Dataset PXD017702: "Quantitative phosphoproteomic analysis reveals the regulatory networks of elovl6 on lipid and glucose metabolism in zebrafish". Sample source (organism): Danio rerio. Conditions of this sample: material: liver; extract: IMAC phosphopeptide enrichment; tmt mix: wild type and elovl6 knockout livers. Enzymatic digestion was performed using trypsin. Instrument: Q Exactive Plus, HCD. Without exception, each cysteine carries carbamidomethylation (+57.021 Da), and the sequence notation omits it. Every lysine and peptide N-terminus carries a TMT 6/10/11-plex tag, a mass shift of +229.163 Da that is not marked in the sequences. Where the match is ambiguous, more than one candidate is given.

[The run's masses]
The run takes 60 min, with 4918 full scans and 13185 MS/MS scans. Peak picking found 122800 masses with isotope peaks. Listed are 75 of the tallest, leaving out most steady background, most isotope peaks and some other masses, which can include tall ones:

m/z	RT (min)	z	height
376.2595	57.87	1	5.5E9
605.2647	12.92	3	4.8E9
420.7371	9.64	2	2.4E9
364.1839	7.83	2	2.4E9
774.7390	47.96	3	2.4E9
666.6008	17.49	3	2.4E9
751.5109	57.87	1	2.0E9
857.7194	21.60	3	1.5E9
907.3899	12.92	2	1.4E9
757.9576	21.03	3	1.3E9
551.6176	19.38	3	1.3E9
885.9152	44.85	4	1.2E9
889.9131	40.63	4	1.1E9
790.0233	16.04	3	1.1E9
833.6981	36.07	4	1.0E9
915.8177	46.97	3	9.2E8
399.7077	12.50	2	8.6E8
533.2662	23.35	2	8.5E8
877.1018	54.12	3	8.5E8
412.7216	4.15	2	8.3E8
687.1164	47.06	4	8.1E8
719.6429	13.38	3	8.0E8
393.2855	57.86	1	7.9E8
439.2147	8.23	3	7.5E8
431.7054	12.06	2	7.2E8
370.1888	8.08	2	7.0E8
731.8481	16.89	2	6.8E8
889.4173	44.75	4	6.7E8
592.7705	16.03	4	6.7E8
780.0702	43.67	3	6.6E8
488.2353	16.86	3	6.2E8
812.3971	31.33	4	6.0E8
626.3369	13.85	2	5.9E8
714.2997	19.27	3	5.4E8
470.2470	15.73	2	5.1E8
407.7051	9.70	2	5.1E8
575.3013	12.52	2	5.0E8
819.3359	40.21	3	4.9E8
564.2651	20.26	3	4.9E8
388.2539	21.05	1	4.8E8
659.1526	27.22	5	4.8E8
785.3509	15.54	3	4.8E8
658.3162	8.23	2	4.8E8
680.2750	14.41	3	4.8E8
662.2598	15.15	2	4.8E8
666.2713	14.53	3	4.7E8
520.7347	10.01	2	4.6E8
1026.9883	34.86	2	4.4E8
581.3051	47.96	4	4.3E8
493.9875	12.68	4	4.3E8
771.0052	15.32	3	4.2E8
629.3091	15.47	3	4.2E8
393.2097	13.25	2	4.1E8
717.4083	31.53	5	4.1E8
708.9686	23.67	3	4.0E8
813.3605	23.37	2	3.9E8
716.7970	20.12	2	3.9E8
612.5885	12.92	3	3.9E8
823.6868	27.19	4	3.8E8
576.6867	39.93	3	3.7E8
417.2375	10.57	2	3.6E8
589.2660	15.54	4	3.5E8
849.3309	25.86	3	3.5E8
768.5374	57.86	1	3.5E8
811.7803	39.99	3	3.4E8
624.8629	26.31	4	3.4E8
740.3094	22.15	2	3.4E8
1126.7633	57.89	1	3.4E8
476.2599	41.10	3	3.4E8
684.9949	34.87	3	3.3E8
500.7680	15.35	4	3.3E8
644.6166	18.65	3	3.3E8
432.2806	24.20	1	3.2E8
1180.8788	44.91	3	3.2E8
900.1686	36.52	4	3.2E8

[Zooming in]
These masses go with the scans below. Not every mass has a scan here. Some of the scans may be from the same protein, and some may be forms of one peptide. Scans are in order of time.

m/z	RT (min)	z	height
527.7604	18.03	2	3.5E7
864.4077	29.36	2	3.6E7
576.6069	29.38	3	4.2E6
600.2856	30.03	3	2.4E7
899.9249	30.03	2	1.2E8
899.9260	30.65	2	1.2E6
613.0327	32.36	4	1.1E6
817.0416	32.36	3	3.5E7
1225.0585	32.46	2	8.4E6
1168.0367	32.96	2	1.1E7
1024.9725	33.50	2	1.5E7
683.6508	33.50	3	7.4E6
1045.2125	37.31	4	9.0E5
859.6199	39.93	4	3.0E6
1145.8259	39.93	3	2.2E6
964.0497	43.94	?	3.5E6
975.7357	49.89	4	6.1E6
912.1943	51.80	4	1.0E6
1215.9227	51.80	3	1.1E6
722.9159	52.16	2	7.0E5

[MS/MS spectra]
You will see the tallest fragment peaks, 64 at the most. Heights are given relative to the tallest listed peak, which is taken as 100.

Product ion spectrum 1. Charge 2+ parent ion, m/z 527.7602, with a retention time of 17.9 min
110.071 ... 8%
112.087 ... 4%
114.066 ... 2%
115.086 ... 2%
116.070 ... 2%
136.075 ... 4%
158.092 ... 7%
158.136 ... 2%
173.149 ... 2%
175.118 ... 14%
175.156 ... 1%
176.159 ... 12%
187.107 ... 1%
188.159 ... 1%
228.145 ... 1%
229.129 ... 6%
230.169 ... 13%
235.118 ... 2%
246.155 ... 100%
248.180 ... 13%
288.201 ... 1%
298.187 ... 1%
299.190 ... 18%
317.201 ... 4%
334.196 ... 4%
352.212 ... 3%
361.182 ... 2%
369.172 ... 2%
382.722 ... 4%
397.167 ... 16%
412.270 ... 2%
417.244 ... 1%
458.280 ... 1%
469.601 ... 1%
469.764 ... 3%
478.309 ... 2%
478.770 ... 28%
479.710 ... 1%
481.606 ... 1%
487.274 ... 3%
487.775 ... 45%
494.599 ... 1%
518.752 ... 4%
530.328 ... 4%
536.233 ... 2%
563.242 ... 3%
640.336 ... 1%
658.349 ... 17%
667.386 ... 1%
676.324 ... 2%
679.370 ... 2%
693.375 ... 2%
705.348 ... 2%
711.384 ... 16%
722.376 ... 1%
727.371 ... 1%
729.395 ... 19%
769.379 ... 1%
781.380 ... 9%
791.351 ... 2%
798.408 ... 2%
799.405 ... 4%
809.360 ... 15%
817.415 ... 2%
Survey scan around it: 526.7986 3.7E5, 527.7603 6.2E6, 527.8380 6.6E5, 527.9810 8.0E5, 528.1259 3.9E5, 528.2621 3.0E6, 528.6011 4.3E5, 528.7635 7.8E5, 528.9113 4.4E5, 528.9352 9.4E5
Likeliest peptide: S[Phospho]PSLDAR
Reliability: 0.99
Next best: none
From: Potassium channel tetramerisation domain-containing 12.2 (kctd12.2, Q561T3)
Fragment ions: 112.087 [imm(R-NH3)], 158.092 [y1-NH3], 175.118 [y1], 228.145 [y2-H2O], 229.129 [y2-NH3], 230.169 [tag ion], 246.155 [y2], 361.182 [y3], 369.172 [a1], 397.167 [b1], 478.770 [parent-H3PO4^2+], 518.752 [parent-H2O^2+], 563.242 [b3-H2O], 640.336 [y6-H2O], 658.349 [y6], 676.324 [b4-H2O], 711.384 [b5-H3PO4], 791.351 [b5-H2O], 809.360 [b5]

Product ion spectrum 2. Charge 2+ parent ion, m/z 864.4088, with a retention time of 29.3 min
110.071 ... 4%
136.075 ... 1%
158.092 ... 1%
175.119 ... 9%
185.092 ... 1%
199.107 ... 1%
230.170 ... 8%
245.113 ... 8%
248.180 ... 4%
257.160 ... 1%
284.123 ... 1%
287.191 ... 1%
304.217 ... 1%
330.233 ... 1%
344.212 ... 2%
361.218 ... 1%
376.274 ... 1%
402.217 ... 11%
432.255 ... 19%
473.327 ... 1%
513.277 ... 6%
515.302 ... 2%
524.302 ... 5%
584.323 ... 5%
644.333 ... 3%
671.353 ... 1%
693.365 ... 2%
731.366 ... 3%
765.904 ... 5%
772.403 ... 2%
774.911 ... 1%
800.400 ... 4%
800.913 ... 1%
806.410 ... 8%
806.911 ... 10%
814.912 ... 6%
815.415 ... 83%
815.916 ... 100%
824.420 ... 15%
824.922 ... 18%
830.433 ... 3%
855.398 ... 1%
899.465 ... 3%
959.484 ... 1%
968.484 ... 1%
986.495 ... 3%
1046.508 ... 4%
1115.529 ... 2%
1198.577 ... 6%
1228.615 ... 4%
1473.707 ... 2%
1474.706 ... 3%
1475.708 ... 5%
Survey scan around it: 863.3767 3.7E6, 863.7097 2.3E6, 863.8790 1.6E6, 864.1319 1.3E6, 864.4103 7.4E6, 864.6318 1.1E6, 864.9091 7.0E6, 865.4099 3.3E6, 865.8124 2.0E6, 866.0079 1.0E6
Likeliest peptide: GDLS[Phospho]SEVSPDASVR
Reliability: 0.98
Next best: none
From: Vitellogenin 5 precursor (vtg5, A0A8M1N6R0)
Fragment ions: 158.092 [y1-NH3], 175.119 [y1], 185.092 [SP internal], 230.170 [tag ion], 257.160 [y2-NH3], 284.123 [PDA internal], 287.191 [b1], 361.218 [y3], 402.217 [b2], 432.255 [y4], 515.302 [b3], 584.323 [b4-H3PO4], 644.333 [y6], 671.353 [b5-H3PO4], 731.366 [y7], 800.400 [b6-H3PO4], 815.415 [parent-H3PO4^2+], 815.916 [parent-H3PO4^2+ M+1], 830.433 [y8], 855.398 [parent-H2O^2+], 899.465 [b7-H3PO4], 959.484 [y9], 986.495 [b8-H3PO4], 1046.508 [y10], 1115.529 [y11-H3PO4], 1198.577 [b10-H3PO4], 1228.615 [y12-H3PO4]

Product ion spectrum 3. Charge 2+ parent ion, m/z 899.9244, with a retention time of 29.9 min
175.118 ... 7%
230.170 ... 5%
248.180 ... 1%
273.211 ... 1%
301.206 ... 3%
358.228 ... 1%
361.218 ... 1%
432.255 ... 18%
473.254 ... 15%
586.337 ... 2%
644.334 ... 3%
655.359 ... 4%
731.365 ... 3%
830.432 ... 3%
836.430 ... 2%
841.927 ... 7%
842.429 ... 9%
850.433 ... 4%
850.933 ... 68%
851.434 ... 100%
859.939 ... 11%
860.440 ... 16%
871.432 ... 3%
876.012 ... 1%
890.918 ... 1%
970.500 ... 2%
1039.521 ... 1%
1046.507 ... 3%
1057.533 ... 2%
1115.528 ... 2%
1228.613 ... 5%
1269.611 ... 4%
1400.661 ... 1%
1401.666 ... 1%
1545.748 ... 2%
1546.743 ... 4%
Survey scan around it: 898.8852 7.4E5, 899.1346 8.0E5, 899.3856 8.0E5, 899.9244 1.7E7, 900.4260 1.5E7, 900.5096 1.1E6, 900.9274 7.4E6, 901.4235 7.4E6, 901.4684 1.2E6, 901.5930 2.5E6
Against scan 2, this peptide measures about 71.03 Da heavier. Recurring here: that scan's y1, y3, y4, y6, y7, y8 and y10. Shifted by that mass: that scan's b1 to 358.228 (b2 here), b2 to 473.254 (b3 here), b3 to 586.337 (b4 here).
Likeliest peptide: AGDLS[Phospho]SEVSPDASVR
Reliability: 0.98
Next best: none
From: Vitellogenin 5 precursor (vtg5, A0A8M1N6R0)
Fragment ions: 175.118 [y1], 230.170 [tag ion], 273.211 [a1], 301.206 [b1], 358.228 [b2], 361.218 [y3], 432.255 [y4], 473.254 [b3], 586.337 [b4], 644.334 [y6], 655.359 [b5-H3PO4], 731.365 [y7], 830.432 [y8], 850.933 [parent-H3PO4^2+], 851.434 [parent-H3PO4^2+ M+1], 871.432 [b7-H3PO4], 890.918 [parent-H2O^2+], 970.500 [b8-H3PO4], 1046.507 [y10], 1057.533 [b9-H3PO4], 1115.528 [y11-H3PO4], 1228.613 [y12-H3PO4], 1269.611 [b11-H3PO4], 1400.661 [y14-H3PO4], 1401.666 [y14-H3PO4 M+1]

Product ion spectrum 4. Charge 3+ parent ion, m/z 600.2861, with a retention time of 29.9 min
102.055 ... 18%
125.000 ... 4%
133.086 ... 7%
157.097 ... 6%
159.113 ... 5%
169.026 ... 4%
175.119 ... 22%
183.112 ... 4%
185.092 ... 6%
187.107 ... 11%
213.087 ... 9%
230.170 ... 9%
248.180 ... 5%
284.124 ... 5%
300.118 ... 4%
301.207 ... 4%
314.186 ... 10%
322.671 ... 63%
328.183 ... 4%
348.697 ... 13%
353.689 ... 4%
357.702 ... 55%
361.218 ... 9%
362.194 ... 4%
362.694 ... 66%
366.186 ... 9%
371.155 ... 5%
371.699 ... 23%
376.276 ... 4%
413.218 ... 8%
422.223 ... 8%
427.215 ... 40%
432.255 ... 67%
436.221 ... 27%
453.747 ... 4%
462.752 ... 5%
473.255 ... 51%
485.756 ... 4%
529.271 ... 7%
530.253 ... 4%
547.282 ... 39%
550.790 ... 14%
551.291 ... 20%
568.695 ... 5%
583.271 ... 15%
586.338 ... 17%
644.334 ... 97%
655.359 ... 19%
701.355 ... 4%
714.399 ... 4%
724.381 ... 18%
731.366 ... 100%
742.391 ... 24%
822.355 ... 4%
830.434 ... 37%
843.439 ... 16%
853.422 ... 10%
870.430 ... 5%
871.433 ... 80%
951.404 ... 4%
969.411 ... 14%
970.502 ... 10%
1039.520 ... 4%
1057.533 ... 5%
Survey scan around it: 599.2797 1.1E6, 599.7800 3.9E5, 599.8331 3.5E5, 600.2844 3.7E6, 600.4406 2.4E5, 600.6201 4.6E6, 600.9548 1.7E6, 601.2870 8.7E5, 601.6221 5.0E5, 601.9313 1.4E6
The same neutral mass as scan 3, at another charge and at about the same time. Recurring here: scan 3's b3, b4, y1, y3, y4, y6, y7 and y8.
Likeliest peptide: AGDLS[Phospho]SEVSPDASVR
Reliability: 0.95
Next best: none
From: Vitellogenin 5 precursor (vtg5, A0A8M1N6R0)
Fragment ions: 102.055 [imm(E)], 157.097 [SP-CO internal], 159.113 [VS-CO internal], 175.119 [y1], 185.092 [SP internal], 187.107 [VS internal], 213.087 [PD internal], 230.170 [tag ion], 284.124 [PDA internal], 300.118 [SPD internal], 301.207 [b1], 322.671 [y6^2+], 361.218 [y3], 366.186 [y7^2+], 371.155 [SPDA internal], 432.255 [y4], 473.255 [b3], 529.271 [y5-H2O], 530.253 [y5-NH3], 547.282 [y5], 586.338 [b4], 644.334 [y6], 655.359 [b5-H3PO4], 731.366 [y7], 742.391 [b6-H3PO4], 822.355 [b6-H2O], 830.434 [y8], 871.433 [b7-H3PO4], 951.404 [b7-H2O], 969.411 [b7], 970.502 [b8-H3PO4], 1057.533 [b9-H3PO4]

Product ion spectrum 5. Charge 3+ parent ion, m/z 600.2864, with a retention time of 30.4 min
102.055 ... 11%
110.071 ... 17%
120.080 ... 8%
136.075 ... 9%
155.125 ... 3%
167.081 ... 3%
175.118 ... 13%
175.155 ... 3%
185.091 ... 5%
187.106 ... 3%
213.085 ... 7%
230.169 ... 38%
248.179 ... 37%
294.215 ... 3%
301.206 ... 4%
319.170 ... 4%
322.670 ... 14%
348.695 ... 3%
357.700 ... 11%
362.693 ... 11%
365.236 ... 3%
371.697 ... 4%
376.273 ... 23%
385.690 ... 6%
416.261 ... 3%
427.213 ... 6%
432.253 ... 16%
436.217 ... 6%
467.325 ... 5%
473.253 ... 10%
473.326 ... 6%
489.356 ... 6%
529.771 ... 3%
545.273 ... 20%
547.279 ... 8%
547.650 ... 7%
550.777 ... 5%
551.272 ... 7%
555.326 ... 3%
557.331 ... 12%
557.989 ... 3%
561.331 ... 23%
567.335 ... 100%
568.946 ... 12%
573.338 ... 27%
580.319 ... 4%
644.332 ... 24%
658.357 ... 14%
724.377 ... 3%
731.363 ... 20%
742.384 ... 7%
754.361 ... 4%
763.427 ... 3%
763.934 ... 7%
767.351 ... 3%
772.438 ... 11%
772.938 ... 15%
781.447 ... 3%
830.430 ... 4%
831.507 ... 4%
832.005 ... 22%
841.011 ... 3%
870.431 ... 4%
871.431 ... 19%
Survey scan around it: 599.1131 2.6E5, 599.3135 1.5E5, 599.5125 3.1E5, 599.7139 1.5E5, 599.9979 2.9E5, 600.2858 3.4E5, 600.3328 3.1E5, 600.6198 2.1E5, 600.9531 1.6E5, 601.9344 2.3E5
The same precursor as scan 4. A modification may sit on another residue here, which would move the fragments between the two sites. Recurring here: that scan's b3, y1, y4, y5, y6, y6^2+, y7 and y8.
Likeliest peptide: AGDLSS[Phospho]EVSPDASVR
Reliability: 0.55
Next best: AGDLS[Phospho]SEVSPDASVR [0.45]
From: Vitellogenin 5 precursor (vtg5, A0A8M1N6R0)
Fragment ions for the first candidate: 102.055 [imm(E)], 175.118 [y1], 230.169 [tag ion], 301.206 [b1], 322.670 [y6^2+], 432.253 [y4], 473.253 [b3], 547.279 [y5], 644.332 [y6], 731.363 [y7], 742.384 [b6-H3PO4], 830.430 [y8], 871.431 [b7-H3PO4]

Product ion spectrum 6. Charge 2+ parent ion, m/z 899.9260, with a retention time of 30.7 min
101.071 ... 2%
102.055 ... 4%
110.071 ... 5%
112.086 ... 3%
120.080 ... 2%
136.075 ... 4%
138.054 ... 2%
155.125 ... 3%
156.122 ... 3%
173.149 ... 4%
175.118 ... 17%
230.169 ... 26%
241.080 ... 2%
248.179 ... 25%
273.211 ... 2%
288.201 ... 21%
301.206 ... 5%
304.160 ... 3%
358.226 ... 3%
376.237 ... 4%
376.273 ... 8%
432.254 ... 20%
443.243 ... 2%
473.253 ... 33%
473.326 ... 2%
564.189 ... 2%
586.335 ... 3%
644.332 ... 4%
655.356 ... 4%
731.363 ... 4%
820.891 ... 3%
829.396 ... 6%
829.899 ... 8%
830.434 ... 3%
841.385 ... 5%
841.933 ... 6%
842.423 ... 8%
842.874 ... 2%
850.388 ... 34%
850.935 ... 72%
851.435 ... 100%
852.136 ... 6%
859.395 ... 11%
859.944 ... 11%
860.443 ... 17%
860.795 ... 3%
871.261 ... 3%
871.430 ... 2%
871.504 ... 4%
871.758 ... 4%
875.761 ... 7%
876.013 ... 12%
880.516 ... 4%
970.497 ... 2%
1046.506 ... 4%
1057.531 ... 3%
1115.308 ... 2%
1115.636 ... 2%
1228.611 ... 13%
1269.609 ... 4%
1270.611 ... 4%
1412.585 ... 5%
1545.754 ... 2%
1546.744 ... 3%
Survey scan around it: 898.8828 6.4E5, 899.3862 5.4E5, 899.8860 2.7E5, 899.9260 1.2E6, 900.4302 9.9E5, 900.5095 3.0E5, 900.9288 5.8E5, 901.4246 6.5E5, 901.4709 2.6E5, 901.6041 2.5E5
Same neutral mass as scan 4, at another charge. The peaks in common include that scan's b1, b3, b4, y1, y4, y6, y7 and y8.
Likeliest peptide: AGDLS[Phospho]SEVSPDASVR
Reliability: 0.95
Next best: none
From: Vitellogenin 5 precursor (vtg5, A0A8M1N6R0)
Fragment ions: 102.055 [imm(E)], 112.086 [imm(R-NH3)], 175.118 [y1], 230.169 [tag ion], 273.211 [a1], 301.206 [b1], 358.226 [b2], 432.254 [y4], 473.253 [b3], 586.335 [b4], 644.332 [y6], 655.356 [b5-H3PO4], 731.363 [y7], 830.434 [y8], 850.935 [parent-H3PO4^2+], 851.435 [parent-H3PO4^2+ M+1], 871.430 [b7-H3PO4], 970.497 [b8-H3PO4], 1046.506 [y10], 1057.531 [b9-H3PO4], 1228.611 [y12-H3PO4], 1269.609 [b11-H3PO4], 1270.611 [b11-H3PO4 M+1]

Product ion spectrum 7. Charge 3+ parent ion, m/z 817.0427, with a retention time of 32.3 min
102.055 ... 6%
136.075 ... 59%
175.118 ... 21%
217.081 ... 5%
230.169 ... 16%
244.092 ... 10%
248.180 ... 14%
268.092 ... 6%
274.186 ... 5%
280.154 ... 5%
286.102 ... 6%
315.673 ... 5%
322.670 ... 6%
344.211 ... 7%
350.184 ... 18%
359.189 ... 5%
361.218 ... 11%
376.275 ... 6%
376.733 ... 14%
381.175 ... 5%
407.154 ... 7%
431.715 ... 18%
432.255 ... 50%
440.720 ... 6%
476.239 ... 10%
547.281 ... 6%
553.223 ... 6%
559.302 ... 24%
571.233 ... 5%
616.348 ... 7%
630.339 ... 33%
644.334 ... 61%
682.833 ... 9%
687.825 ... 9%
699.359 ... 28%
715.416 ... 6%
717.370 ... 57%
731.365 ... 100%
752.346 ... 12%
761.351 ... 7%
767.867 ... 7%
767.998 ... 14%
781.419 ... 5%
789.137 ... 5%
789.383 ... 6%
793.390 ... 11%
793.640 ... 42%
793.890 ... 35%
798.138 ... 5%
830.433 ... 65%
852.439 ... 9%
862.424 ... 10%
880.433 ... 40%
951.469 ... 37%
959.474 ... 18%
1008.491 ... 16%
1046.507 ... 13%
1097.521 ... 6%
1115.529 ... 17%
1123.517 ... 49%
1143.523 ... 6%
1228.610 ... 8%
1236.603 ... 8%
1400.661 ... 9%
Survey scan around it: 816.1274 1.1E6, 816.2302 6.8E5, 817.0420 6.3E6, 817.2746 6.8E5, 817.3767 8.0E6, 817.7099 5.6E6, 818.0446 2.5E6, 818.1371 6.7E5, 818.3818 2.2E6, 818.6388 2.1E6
Relative to scan 6, this peptide measures about 650.27 Da heavier. The peaks in common include scan 6's y1, y4, y6, y7, y8 and y10. Moved by the same mass: that scan's b1 to 951.469 (b7 here), b2 to 1008.491 (b8 here), b3 to 1123.517 (b9 here), b4 to 1236.603 (b10 here).
Likeliest peptide: NSQASYAGDLS[Phospho]SEVSPDASVR
Reliability: 0.95
Next best: none
From: Vitellogenin 5 precursor (vtg5, A0A8M1N6R0)
Fragment ions: 102.055 [imm(E)], 136.075 [imm(Y)], 175.118 [y1], 217.081 [SE internal], 230.169 [tag ion], 244.092 [AGD internal], 274.186 [y2], 322.670 [y6^2+], 344.211 [b1], 361.218 [y3], 407.154 [YAGD internal], 432.255 [y4], 547.281 [y5], 559.302 [b3], 630.339 [b4], 644.334 [y6], 699.359 [b5-H2O], 717.370 [b5], 731.365 [y7], 830.433 [y8], 852.439 [a6], 862.424 [b6-H2O], 880.433 [b6], 951.469 [b7], 959.474 [y9], 1008.491 [b8], 1046.507 [y10], 1115.529 [y11-H3PO4], 1123.517 [b9], 1228.610 [y12-H3PO4], 1236.603 [b10], 1400.661 [y14-H3PO4]

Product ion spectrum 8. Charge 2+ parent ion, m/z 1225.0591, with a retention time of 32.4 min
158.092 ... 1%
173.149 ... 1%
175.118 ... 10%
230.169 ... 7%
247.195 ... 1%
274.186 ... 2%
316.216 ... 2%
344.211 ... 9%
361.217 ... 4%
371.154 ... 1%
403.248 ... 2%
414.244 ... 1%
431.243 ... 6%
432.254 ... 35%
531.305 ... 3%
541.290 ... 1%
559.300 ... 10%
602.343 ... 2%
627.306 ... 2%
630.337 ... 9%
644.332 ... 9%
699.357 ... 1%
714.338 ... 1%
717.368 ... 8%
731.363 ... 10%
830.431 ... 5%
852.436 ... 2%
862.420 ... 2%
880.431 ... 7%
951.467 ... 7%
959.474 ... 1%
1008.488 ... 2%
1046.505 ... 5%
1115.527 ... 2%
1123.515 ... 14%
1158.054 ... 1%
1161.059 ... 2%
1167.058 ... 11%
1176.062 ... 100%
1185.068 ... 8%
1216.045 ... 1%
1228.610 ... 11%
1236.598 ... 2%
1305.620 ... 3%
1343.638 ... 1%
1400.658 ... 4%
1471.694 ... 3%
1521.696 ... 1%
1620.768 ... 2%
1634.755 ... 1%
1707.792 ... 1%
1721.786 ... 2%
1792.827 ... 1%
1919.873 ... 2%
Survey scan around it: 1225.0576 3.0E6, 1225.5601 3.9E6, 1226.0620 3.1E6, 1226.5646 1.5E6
Same neutral mass as scan 7, in a different charge state and at about the same time. The peaks in common include scan 7's y2, y3, y4, y6, y7, y8, y9 and y10.
Likeliest peptide: NSQASYAGDLS[Phospho]SEVSPDASVR
Reliability: 0.98
Next best: none
From: Vitellogenin 5 precursor (vtg5, A0A8M1N6R0)
Fragment ions: 158.092 [y1-NH3], 175.118 [y1], 230.169 [tag ion], 274.186 [y2], 316.216 [a1], 344.211 [b1], 361.217 [y3], 371.154 [SPDA internal], 403.248 [a2], 414.244 [y4-H2O], 431.243 [b2], 432.254 [y4], 531.305 [a3], 541.290 [b3-H2O], 559.300 [b3], 602.343 [a4], 627.306 [y6-NH3], 630.337 [b4], 644.332 [y6], 699.357 [b5-H2O], 714.338 [y7-NH3], 717.368 [b5], 731.363 [y7], 830.431 [y8], 852.436 [a6], 862.420 [b6-H2O], 880.431 [b6], 951.467 [b7], 959.474 [y9], 1008.488 [b8], 1046.505 [y10], 1115.527 [y11-H3PO4], 1123.515 [b9], 1176.062 [parent-H3PO4^2+], 1216.045 [parent-H2O^2+], 1228.610 [y12-H3PO4], 1236.598 [b10], 1305.620 [b11-H3PO4], 1343.638 [y13-H3PO4], 1400.658 [y14-H3PO4], 1471.694 [y15-H3PO4], 1521.696 [b13-H3PO4], 1620.768 [b14-H3PO4], 1634.755 [y16-H3PO4], 1707.792 [b15-H3PO4], 1721.786 [y17-H3PO4], 1792.827 [y18-H3PO4], 1919.873 [b17-H3PO4]

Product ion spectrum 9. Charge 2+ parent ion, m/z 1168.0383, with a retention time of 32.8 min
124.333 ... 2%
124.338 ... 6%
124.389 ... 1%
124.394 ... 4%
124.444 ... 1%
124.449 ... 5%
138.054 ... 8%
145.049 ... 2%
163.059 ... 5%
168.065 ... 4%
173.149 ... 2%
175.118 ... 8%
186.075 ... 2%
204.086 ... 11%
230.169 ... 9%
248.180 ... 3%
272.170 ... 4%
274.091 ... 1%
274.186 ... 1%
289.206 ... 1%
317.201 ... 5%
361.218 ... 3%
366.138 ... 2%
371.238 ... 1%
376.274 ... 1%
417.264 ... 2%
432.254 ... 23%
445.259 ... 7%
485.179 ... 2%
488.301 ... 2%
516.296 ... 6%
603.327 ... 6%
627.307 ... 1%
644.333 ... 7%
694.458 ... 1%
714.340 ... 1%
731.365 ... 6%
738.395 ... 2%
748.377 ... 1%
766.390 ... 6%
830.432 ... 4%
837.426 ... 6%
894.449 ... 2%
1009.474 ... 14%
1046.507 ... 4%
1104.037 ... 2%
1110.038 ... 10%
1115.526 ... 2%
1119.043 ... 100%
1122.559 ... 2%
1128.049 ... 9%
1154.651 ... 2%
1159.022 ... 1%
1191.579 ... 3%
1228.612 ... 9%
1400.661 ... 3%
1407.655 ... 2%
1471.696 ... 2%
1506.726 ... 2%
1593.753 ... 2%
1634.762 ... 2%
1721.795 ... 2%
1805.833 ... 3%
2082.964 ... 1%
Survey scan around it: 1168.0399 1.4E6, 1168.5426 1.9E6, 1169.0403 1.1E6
Compared with scan 8, the neutral mass is about 114.04 Da lighter. Shared peaks include that scan's y1, y2, y3, y4, y6, y7, y8 and y10. Shifted by that mass: that scan's b2 to 317.201 (b1 here), b3 to 445.259 (b2 here), b4 to 516.296 (b3 here), b5 to 603.327 (b4 here), b6 to 766.390 (b5 here).
Likeliest peptide: SQASYAGDLS[Phospho]SEVSPDASVR
Reliability: 0.98
Next best: none
From: Vitellogenin 5 precursor (vtg5, A0A8M1N6R0)
Fragment ions: 175.118 [y1], 230.169 [tag ion], 274.186 [y2], 289.206 [a1], 317.201 [b1], 361.218 [y3], 417.264 [a2], 432.254 [y4], 445.259 [b2], 488.301 [a3], 516.296 [b3], 603.327 [b4], 627.307 [y6-NH3], 644.333 [y6], 714.340 [y7-NH3], 731.365 [y7], 738.395 [a5], 748.377 [b5-H2O], 766.390 [b5], 830.432 [y8], 837.426 [b6], 894.449 [b7], 1009.474 [b8], 1046.507 [y10], 1115.526 [y11-H3PO4], 1119.043 [parent-H3PO4^2+], 1122.559 [b9], 1159.022 [parent-H2O^2+], 1191.579 [b10-H3PO4], 1228.612 [y12-H3PO4], 1400.661 [y14-H3PO4], 1407.655 [b12-H3PO4], 1471.696 [y15-H3PO4], 1506.726 [b13-H3PO4], 1593.753 [b14-H3PO4], 1634.762 [y16-H3PO4], 1721.795 [y17-H3PO4], 1805.833 [b16-H3PO4]

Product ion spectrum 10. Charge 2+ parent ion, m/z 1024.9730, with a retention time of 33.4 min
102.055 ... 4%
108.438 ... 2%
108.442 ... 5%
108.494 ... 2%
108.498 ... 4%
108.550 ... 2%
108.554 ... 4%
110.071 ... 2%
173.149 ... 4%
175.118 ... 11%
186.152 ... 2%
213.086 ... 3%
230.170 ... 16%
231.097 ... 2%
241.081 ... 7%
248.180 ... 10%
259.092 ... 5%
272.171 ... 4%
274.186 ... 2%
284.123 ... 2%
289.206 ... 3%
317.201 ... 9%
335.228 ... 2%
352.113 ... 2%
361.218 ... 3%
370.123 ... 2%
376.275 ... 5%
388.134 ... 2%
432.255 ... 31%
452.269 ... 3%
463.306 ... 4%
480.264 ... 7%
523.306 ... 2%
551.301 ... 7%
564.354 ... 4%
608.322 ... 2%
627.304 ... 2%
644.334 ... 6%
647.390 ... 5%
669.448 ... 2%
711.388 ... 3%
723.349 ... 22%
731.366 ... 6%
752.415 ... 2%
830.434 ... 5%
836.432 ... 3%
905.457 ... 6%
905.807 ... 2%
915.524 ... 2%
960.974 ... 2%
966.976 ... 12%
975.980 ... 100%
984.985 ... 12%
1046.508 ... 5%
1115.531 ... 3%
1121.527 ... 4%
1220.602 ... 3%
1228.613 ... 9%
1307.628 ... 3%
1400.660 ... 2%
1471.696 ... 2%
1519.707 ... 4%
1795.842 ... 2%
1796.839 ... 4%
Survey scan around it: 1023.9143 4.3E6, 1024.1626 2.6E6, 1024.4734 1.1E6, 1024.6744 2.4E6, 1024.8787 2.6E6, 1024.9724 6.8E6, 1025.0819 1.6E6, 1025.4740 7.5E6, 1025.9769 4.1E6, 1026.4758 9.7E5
Relative to scan 6, the neutral mass is about 250.09 Da heavier. Recurring here: that scan's y1, y4, y6, y7, y8 and y10. Moved by the same mass: that scan's b1 to 551.301 (b3 here), b2 to 608.322 (b4 here), b3 to 723.349 (b5 here), b4 to 836.432 (b6 here).
Likeliest peptide: SYAGDLS[Phospho]SEVSPDASVR
Reliability: 0.98
Next best: none
From: Vitellogenin 5 precursor (vtg5, A0A8M1N6R0)
Fragment ions: 102.055 [imm(E)], 175.118 [y1], 213.086 [PD internal], 230.170 [tag ion], 274.186 [y2], 284.123 [PDA internal], 289.206 [a1], 317.201 [b1], 361.218 [y3], 432.255 [y4], 452.269 [a2], 480.264 [b2], 523.306 [a3], 551.301 [b3], 608.322 [b4], 627.304 [y6-NH3], 644.334 [y6], 723.349 [b5], 731.366 [y7], 830.434 [y8], 836.432 [b6], 905.457 [b7-H3PO4], 975.980 [parent-H3PO4^2+], 1046.508 [y10], 1115.531 [y11-H3PO4], 1121.527 [b9-H3PO4], 1220.602 [b10-H3PO4], 1228.613 [y12-H3PO4], 1307.628 [b11-H3PO4], 1400.660 [y14-H3PO4], 1471.696 [y15-H3PO4], 1519.707 [b13-H3PO4]

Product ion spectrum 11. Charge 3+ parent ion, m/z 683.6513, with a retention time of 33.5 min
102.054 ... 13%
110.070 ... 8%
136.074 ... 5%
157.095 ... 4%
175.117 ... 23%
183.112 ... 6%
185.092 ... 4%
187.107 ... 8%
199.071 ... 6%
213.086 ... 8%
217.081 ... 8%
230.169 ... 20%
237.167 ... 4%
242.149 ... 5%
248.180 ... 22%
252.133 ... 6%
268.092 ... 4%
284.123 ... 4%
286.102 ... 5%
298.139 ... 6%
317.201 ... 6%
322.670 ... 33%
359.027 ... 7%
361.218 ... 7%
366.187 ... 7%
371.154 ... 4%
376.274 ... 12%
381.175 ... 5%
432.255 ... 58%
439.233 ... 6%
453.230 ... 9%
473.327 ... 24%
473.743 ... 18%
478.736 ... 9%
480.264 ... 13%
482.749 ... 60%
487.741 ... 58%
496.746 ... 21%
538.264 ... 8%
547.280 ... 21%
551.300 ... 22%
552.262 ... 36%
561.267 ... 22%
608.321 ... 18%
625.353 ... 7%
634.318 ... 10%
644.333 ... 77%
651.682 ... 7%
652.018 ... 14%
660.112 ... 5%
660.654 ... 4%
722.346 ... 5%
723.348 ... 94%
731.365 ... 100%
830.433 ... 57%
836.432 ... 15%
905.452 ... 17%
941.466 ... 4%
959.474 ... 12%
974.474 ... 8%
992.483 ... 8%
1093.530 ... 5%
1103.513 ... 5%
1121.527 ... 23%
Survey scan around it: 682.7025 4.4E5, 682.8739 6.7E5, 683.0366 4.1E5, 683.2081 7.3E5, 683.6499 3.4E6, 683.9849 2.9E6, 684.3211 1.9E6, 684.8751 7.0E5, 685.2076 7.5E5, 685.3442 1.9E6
The same neutral mass as scan 10, at another charge and at about the same time. Recurring here: that scan's b5, b6, y1, y3, y4, y6, y7 and y8.
Likeliest peptide: SYAGDLS[Phospho]SEVSPDASVR
Reliability: 0.80
Next best: SYAGDLSS[Phospho]EVSPDASVR [0.20]
From: Vitellogenin 5 precursor (vtg5, A0A8M1N6R0)
Fragment ions for the first candidate: 102.054 [imm(E)], 136.074 [imm(Y)], 157.095 [SP-CO internal], 175.117 [y1], 185.092 [SP internal], 187.107 [VS internal], 199.071 [SE-H2O internal], 213.086 [PD internal], 217.081 [SE internal], 230.169 [tag ion], 284.123 [PDA internal], 317.201 [b1], 322.670 [y6^2+], 361.218 [y3], 366.187 [y7^2+], 371.154 [SPDA internal], 432.255 [y4], 480.264 [b2], 547.280 [y5], 551.300 [b3], 608.321 [b4], 644.333 [y6], 723.348 [b5], 731.365 [y7], 830.433 [y8], 836.432 [b6], 905.452 [b7-H3PO4], 941.466 [y9-H2O], 959.474 [y9], 992.483 [b8-H3PO4], 1121.527 [b9-H3PO4]

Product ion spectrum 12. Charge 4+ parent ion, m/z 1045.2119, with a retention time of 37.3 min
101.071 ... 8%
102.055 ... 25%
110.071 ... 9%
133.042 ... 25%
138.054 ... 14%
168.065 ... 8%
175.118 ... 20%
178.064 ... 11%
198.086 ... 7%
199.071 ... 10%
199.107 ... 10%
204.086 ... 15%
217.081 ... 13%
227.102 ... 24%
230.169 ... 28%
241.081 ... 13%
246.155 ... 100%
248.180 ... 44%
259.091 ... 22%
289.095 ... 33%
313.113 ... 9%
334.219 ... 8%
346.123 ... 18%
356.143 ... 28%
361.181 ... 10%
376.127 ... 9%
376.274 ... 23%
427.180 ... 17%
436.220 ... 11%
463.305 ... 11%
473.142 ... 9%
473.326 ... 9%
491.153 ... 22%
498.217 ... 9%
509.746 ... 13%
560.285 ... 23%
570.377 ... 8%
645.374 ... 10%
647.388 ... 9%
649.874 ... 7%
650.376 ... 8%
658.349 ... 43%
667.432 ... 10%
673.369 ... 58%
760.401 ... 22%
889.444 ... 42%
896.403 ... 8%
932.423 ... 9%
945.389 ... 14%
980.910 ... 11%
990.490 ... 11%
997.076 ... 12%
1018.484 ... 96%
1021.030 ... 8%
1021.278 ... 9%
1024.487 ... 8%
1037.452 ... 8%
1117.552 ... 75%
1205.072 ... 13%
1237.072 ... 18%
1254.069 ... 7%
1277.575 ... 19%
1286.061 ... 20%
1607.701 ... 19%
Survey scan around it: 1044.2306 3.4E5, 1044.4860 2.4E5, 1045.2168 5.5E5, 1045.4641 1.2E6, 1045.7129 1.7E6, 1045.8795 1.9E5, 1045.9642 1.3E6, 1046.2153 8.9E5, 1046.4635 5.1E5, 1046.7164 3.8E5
Against scan 1, the neutral mass is about 3123.31 Da heavier. Shared peaks include that scan's y1, y2, y3 and y6.
Likeliest peptide: ENSISEEVCQSDPEEAALAGTSM[Oxidation]TCTGPRS[Phospho]PSLDAR
Reliability: 0.65
Next best: ENSISEEVCQSDPEEAALAGTS[Phospho]M[Oxidation]TCTGPRSPSLDAR [0.15]; ENSISEEVCQSDPEEAALAGT[Phospho]SM[Oxidation]TCTGPRSPSLDAR [0.05]
From: Potassium channel tetramerisation domain-containing 12.2 (kctd12.2, Q561T3), if the peptide is right
Fragment ions for the first candidate: 101.071 [imm(Q)], 102.055 [imm(E)], 133.042 [imm(C(cam))], 175.118 [y1], 199.071 [SE-H2O internal], 199.107 [PE-CO internal], 217.081 [SE internal], 227.102 [PE internal], 230.169 [tag ion], 241.081 [EE-H2O internal], 246.155 [y2], 259.091 [EE internal], 289.095 [CQ internal], 346.123 [SEE internal], 356.143 [PEE internal], 361.181 [y3], 376.127 [CQS internal], 427.180 [PEEA internal], 491.153 [CQSD internal], 498.217 [PEEAA internal], 560.285 [b3], 645.374 [a4], 658.349 [y6], 673.369 [b4], 760.401 [b5], 889.444 [b6], 896.403 [y17-H3PO4^2+], 945.389 [y17^2+], 980.910 [y18^2+], 990.490 [a7], 1018.484 [b7], 1037.452 [y19^2+], 1117.552 [b8], 1237.072 [y24-H3PO4^2+], 1277.575 [b9], 1286.061 [y24^2+], 1607.701 [b12]

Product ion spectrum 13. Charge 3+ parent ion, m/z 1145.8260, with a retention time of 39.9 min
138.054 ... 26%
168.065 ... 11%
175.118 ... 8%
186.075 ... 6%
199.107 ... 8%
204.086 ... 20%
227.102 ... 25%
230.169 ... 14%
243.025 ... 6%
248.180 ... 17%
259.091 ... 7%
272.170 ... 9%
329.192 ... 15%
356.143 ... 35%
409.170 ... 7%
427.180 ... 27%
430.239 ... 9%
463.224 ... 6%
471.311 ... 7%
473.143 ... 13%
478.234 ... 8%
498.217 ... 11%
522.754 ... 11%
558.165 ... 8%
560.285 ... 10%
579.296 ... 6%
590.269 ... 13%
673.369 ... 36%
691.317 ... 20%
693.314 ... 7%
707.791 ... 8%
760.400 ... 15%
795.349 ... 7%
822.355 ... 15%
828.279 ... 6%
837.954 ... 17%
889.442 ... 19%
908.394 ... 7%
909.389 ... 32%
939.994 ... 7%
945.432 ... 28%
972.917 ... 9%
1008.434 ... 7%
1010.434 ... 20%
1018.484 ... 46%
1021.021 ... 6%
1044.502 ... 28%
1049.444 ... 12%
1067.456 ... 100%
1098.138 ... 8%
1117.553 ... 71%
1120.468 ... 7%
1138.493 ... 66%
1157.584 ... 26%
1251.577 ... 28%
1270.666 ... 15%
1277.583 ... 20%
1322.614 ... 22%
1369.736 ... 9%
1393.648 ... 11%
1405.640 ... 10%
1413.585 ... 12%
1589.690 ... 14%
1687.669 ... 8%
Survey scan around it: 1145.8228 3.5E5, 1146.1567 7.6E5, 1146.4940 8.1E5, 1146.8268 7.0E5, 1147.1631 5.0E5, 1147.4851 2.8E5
Likeliest peptide: ENSISEEVCQS[Phospho]DPEEAALAGTSMTCTGPR
Reliability: 0.99
Next best: none
From: Potassium channel tetramerisation domain-containing 12.2 (kctd12.2, Q561T3)
Fragment ions: 175.118 [y1], 199.107 [PE-CO internal], 227.102 [PE internal], 230.169 [tag ion], 259.091 [EE internal], 272.170 [y2], 329.192 [y3], 356.143 [PEE internal], 427.180 [PEEA internal], 430.239 [y4], 498.217 [PEEAA internal], 560.285 [b3], 590.269 [y5], 673.369 [b4], 691.317 [y6], 760.400 [b5], 822.355 [y7], 889.442 [b6], 909.389 [y8], 1010.434 [y9], 1018.484 [b7], 1049.444 [y10-H2O], 1067.456 [y10], 1117.553 [b8], 1138.493 [y11], 1251.577 [y12], 1277.583 [b9], 1322.614 [y13], 1393.648 [y14], 1405.640 [b10], 1589.690 [b12-H3PO4], 1687.669 [b12]

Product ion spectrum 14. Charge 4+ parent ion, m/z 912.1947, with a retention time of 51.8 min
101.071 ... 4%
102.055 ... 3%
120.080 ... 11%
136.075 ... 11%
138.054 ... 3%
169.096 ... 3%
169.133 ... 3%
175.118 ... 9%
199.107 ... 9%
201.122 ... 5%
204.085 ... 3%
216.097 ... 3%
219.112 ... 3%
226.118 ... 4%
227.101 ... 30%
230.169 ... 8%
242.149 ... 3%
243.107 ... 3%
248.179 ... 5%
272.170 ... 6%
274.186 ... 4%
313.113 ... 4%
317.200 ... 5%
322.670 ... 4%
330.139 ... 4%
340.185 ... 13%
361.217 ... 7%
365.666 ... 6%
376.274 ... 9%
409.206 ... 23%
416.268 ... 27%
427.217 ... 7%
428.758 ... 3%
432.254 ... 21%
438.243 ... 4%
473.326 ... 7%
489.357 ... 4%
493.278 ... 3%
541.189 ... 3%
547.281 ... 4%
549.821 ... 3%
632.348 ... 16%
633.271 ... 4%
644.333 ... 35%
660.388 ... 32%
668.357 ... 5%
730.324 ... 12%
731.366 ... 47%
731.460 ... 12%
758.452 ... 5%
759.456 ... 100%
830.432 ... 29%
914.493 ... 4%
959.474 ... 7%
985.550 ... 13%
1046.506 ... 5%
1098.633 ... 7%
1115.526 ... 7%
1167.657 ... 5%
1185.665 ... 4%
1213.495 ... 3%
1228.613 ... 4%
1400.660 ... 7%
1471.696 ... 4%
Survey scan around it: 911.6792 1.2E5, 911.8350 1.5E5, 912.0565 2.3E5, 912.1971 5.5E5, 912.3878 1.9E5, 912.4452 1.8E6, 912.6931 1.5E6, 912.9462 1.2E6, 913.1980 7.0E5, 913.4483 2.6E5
Relative to scan 7, the neutral mass is about 1196.64 Da heavier. The peaks in common include scan 7's y4, y5, y6, y6^2+, y7, y8, y9 and y10.
Likeliest peptide: SVPFVPELSLQNSQASYAGDLS[Phospho]SEVSPDASVR
Reliability: 0.95
Next best: none
From: Vitellogenin 5 precursor (vtg5, A0A8M1N6R0)
Fragment ions: 101.071 [imm(Q)], 102.055 [imm(E)], 120.080 [imm(F)], 136.075 [imm(Y)], 175.118 [y1], 199.107 [PE-CO internal], 201.122 [LS internal], 216.097 [SQ internal], 227.101 [PE internal], 230.169 [tag ion], 242.149 [LQ internal], 243.107 [QN internal], 274.186 [y2], 317.200 [b1], 322.670 [y6^2+], 330.139 [QNS internal], 340.185 [PEL internal], 361.217 [y3], 416.268 [b2], 427.217 [PELS internal], 432.254 [y4], 547.281 [y5], 644.333 [y6], 660.388 [b4], 668.357 [PELSLQ internal], 731.366 [y7], 731.460 [a5], 759.456 [b5], 830.432 [y8], 959.474 [y9], 985.550 [b7], 1046.506 [y10], 1098.633 [b8], 1115.526 [y11-H3PO4], 1167.657 [b9-H2O], 1185.665 [b9], 1213.495 [y11], 1228.613 [y12-H3PO4], 1400.660 [y14-H3PO4], 1471.696 [y15-H3PO4]

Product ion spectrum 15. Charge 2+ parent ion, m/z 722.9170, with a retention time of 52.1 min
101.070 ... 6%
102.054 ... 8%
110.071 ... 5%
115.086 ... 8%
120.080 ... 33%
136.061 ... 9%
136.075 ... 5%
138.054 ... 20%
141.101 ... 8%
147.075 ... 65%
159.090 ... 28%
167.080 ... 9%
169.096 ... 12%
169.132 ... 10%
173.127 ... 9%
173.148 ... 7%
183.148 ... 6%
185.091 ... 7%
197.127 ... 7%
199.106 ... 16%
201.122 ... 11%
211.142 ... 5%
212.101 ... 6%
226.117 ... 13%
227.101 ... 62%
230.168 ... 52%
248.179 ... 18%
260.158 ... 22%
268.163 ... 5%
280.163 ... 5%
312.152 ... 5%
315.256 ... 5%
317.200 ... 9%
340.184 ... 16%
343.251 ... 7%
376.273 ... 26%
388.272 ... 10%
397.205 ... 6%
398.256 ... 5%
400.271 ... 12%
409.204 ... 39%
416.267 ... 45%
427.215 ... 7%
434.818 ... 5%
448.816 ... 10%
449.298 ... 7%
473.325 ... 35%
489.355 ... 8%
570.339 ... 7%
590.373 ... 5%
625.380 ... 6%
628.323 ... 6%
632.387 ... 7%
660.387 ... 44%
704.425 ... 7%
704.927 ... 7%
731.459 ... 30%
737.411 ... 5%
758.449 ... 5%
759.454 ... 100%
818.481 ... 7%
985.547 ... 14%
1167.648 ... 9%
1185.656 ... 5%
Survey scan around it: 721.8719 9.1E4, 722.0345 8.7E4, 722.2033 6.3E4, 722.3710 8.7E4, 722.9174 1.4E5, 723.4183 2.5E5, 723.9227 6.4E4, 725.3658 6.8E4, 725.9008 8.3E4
Compared with scan 14, this peptide measures about 2200.93 Da lighter. The peaks in common include that scan's b1, b2, b4, b5, b7 and b9.
Likeliest peptide: SVPFVPELSLQ
Reliability: 0.99
Next best: none
From: Vitellogenin 5 precursor (vtg5, A0A8M1N6R0)
Fragment ions: 101.070 [imm(Q)], 102.054 [imm(E)], 120.080 [imm(F)], 147.075 [y1], 230.168 [tag ion], 260.158 [y2], 317.200 [b1], 340.184 [PEL internal], 388.272 [a2], 398.256 [b2-H2O], 416.267 [b2], 427.215 [PELS internal], 632.387 [a4], 660.387 [b4], 731.459 [a5], 759.454 [b5], 985.547 [b7], 1167.648 [b9-H2O], 1185.656 [b9]

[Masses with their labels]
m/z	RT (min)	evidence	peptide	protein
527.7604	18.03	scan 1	S[Phospho]PSLDAR	kctd12.2
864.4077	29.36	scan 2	GDLS[Phospho]SEVSPDASVR	vtg5
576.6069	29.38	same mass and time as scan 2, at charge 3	GDLS[Phospho]SEVSPDASVR	vtg5
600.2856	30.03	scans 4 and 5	AGDLS[Phospho]SEVSPDASVR	vtg5
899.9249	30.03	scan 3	AGDLS[Phospho]SEVSPDASVR	vtg5
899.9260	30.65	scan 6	AGDLS[Phospho]SEVSPDASVR	vtg5
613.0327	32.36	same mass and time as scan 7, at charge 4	NSQASYAGDLS[Phospho]SEVSPDASVR	vtg5
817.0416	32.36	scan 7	NSQASYAGDLS[Phospho]SEVSPDASVR	vtg5
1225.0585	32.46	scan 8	NSQASYAGDLS[Phospho]SEVSPDASVR	vtg5
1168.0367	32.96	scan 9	SQASYAGDLS[Phospho]SEVSPDASVR	vtg5
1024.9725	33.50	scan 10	SYAGDLS[Phospho]SEVSPDASVR	vtg5
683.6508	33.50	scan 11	SYAGDLS[Phospho]SEVSPDASVR (site uncertain)	vtg5
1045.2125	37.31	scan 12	ENSISEEVCQSDPEEAALAGTSM[Oxidation]TCTGPRS[Phospho]PSLDAR (uncertain)	kctd12.2, if the peptide is right
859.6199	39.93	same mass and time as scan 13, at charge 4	ENSISEEVCQS[Phospho]DPEEAALAGTSMTCTGPR	kctd12.2
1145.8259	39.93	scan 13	ENSISEEVCQS[Phospho]DPEEAALAGTSMTCTGPR	kctd12.2
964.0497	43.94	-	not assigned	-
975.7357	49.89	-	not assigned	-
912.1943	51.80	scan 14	SVPFVPELSLQNSQASYAGDLS[Phospho]SEVSPDASVR	vtg5
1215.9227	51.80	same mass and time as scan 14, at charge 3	SVPFVPELSLQNSQASYAGDLS[Phospho]SEVSPDASVR	vtg5
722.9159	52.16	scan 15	SVPFVPELSLQ	vtg5

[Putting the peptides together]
- Scans 1 and 13: 2 peptides of Potassium channel tetramerisation domain-containing 12.2 (kctd12.2, Q561T3). These scans cover residues 117-152 of its 271 residues. Scan 12 may belong here too.
- Scans 2, 3, 4, 5, 6, 7, 8, 9, 10, 11, 14 and 15: 7 peptides of Vitellogenin 5 precursor (vtg5, A0A8M1N6R0). These scans cover residues 930-961 of its 1358 residues.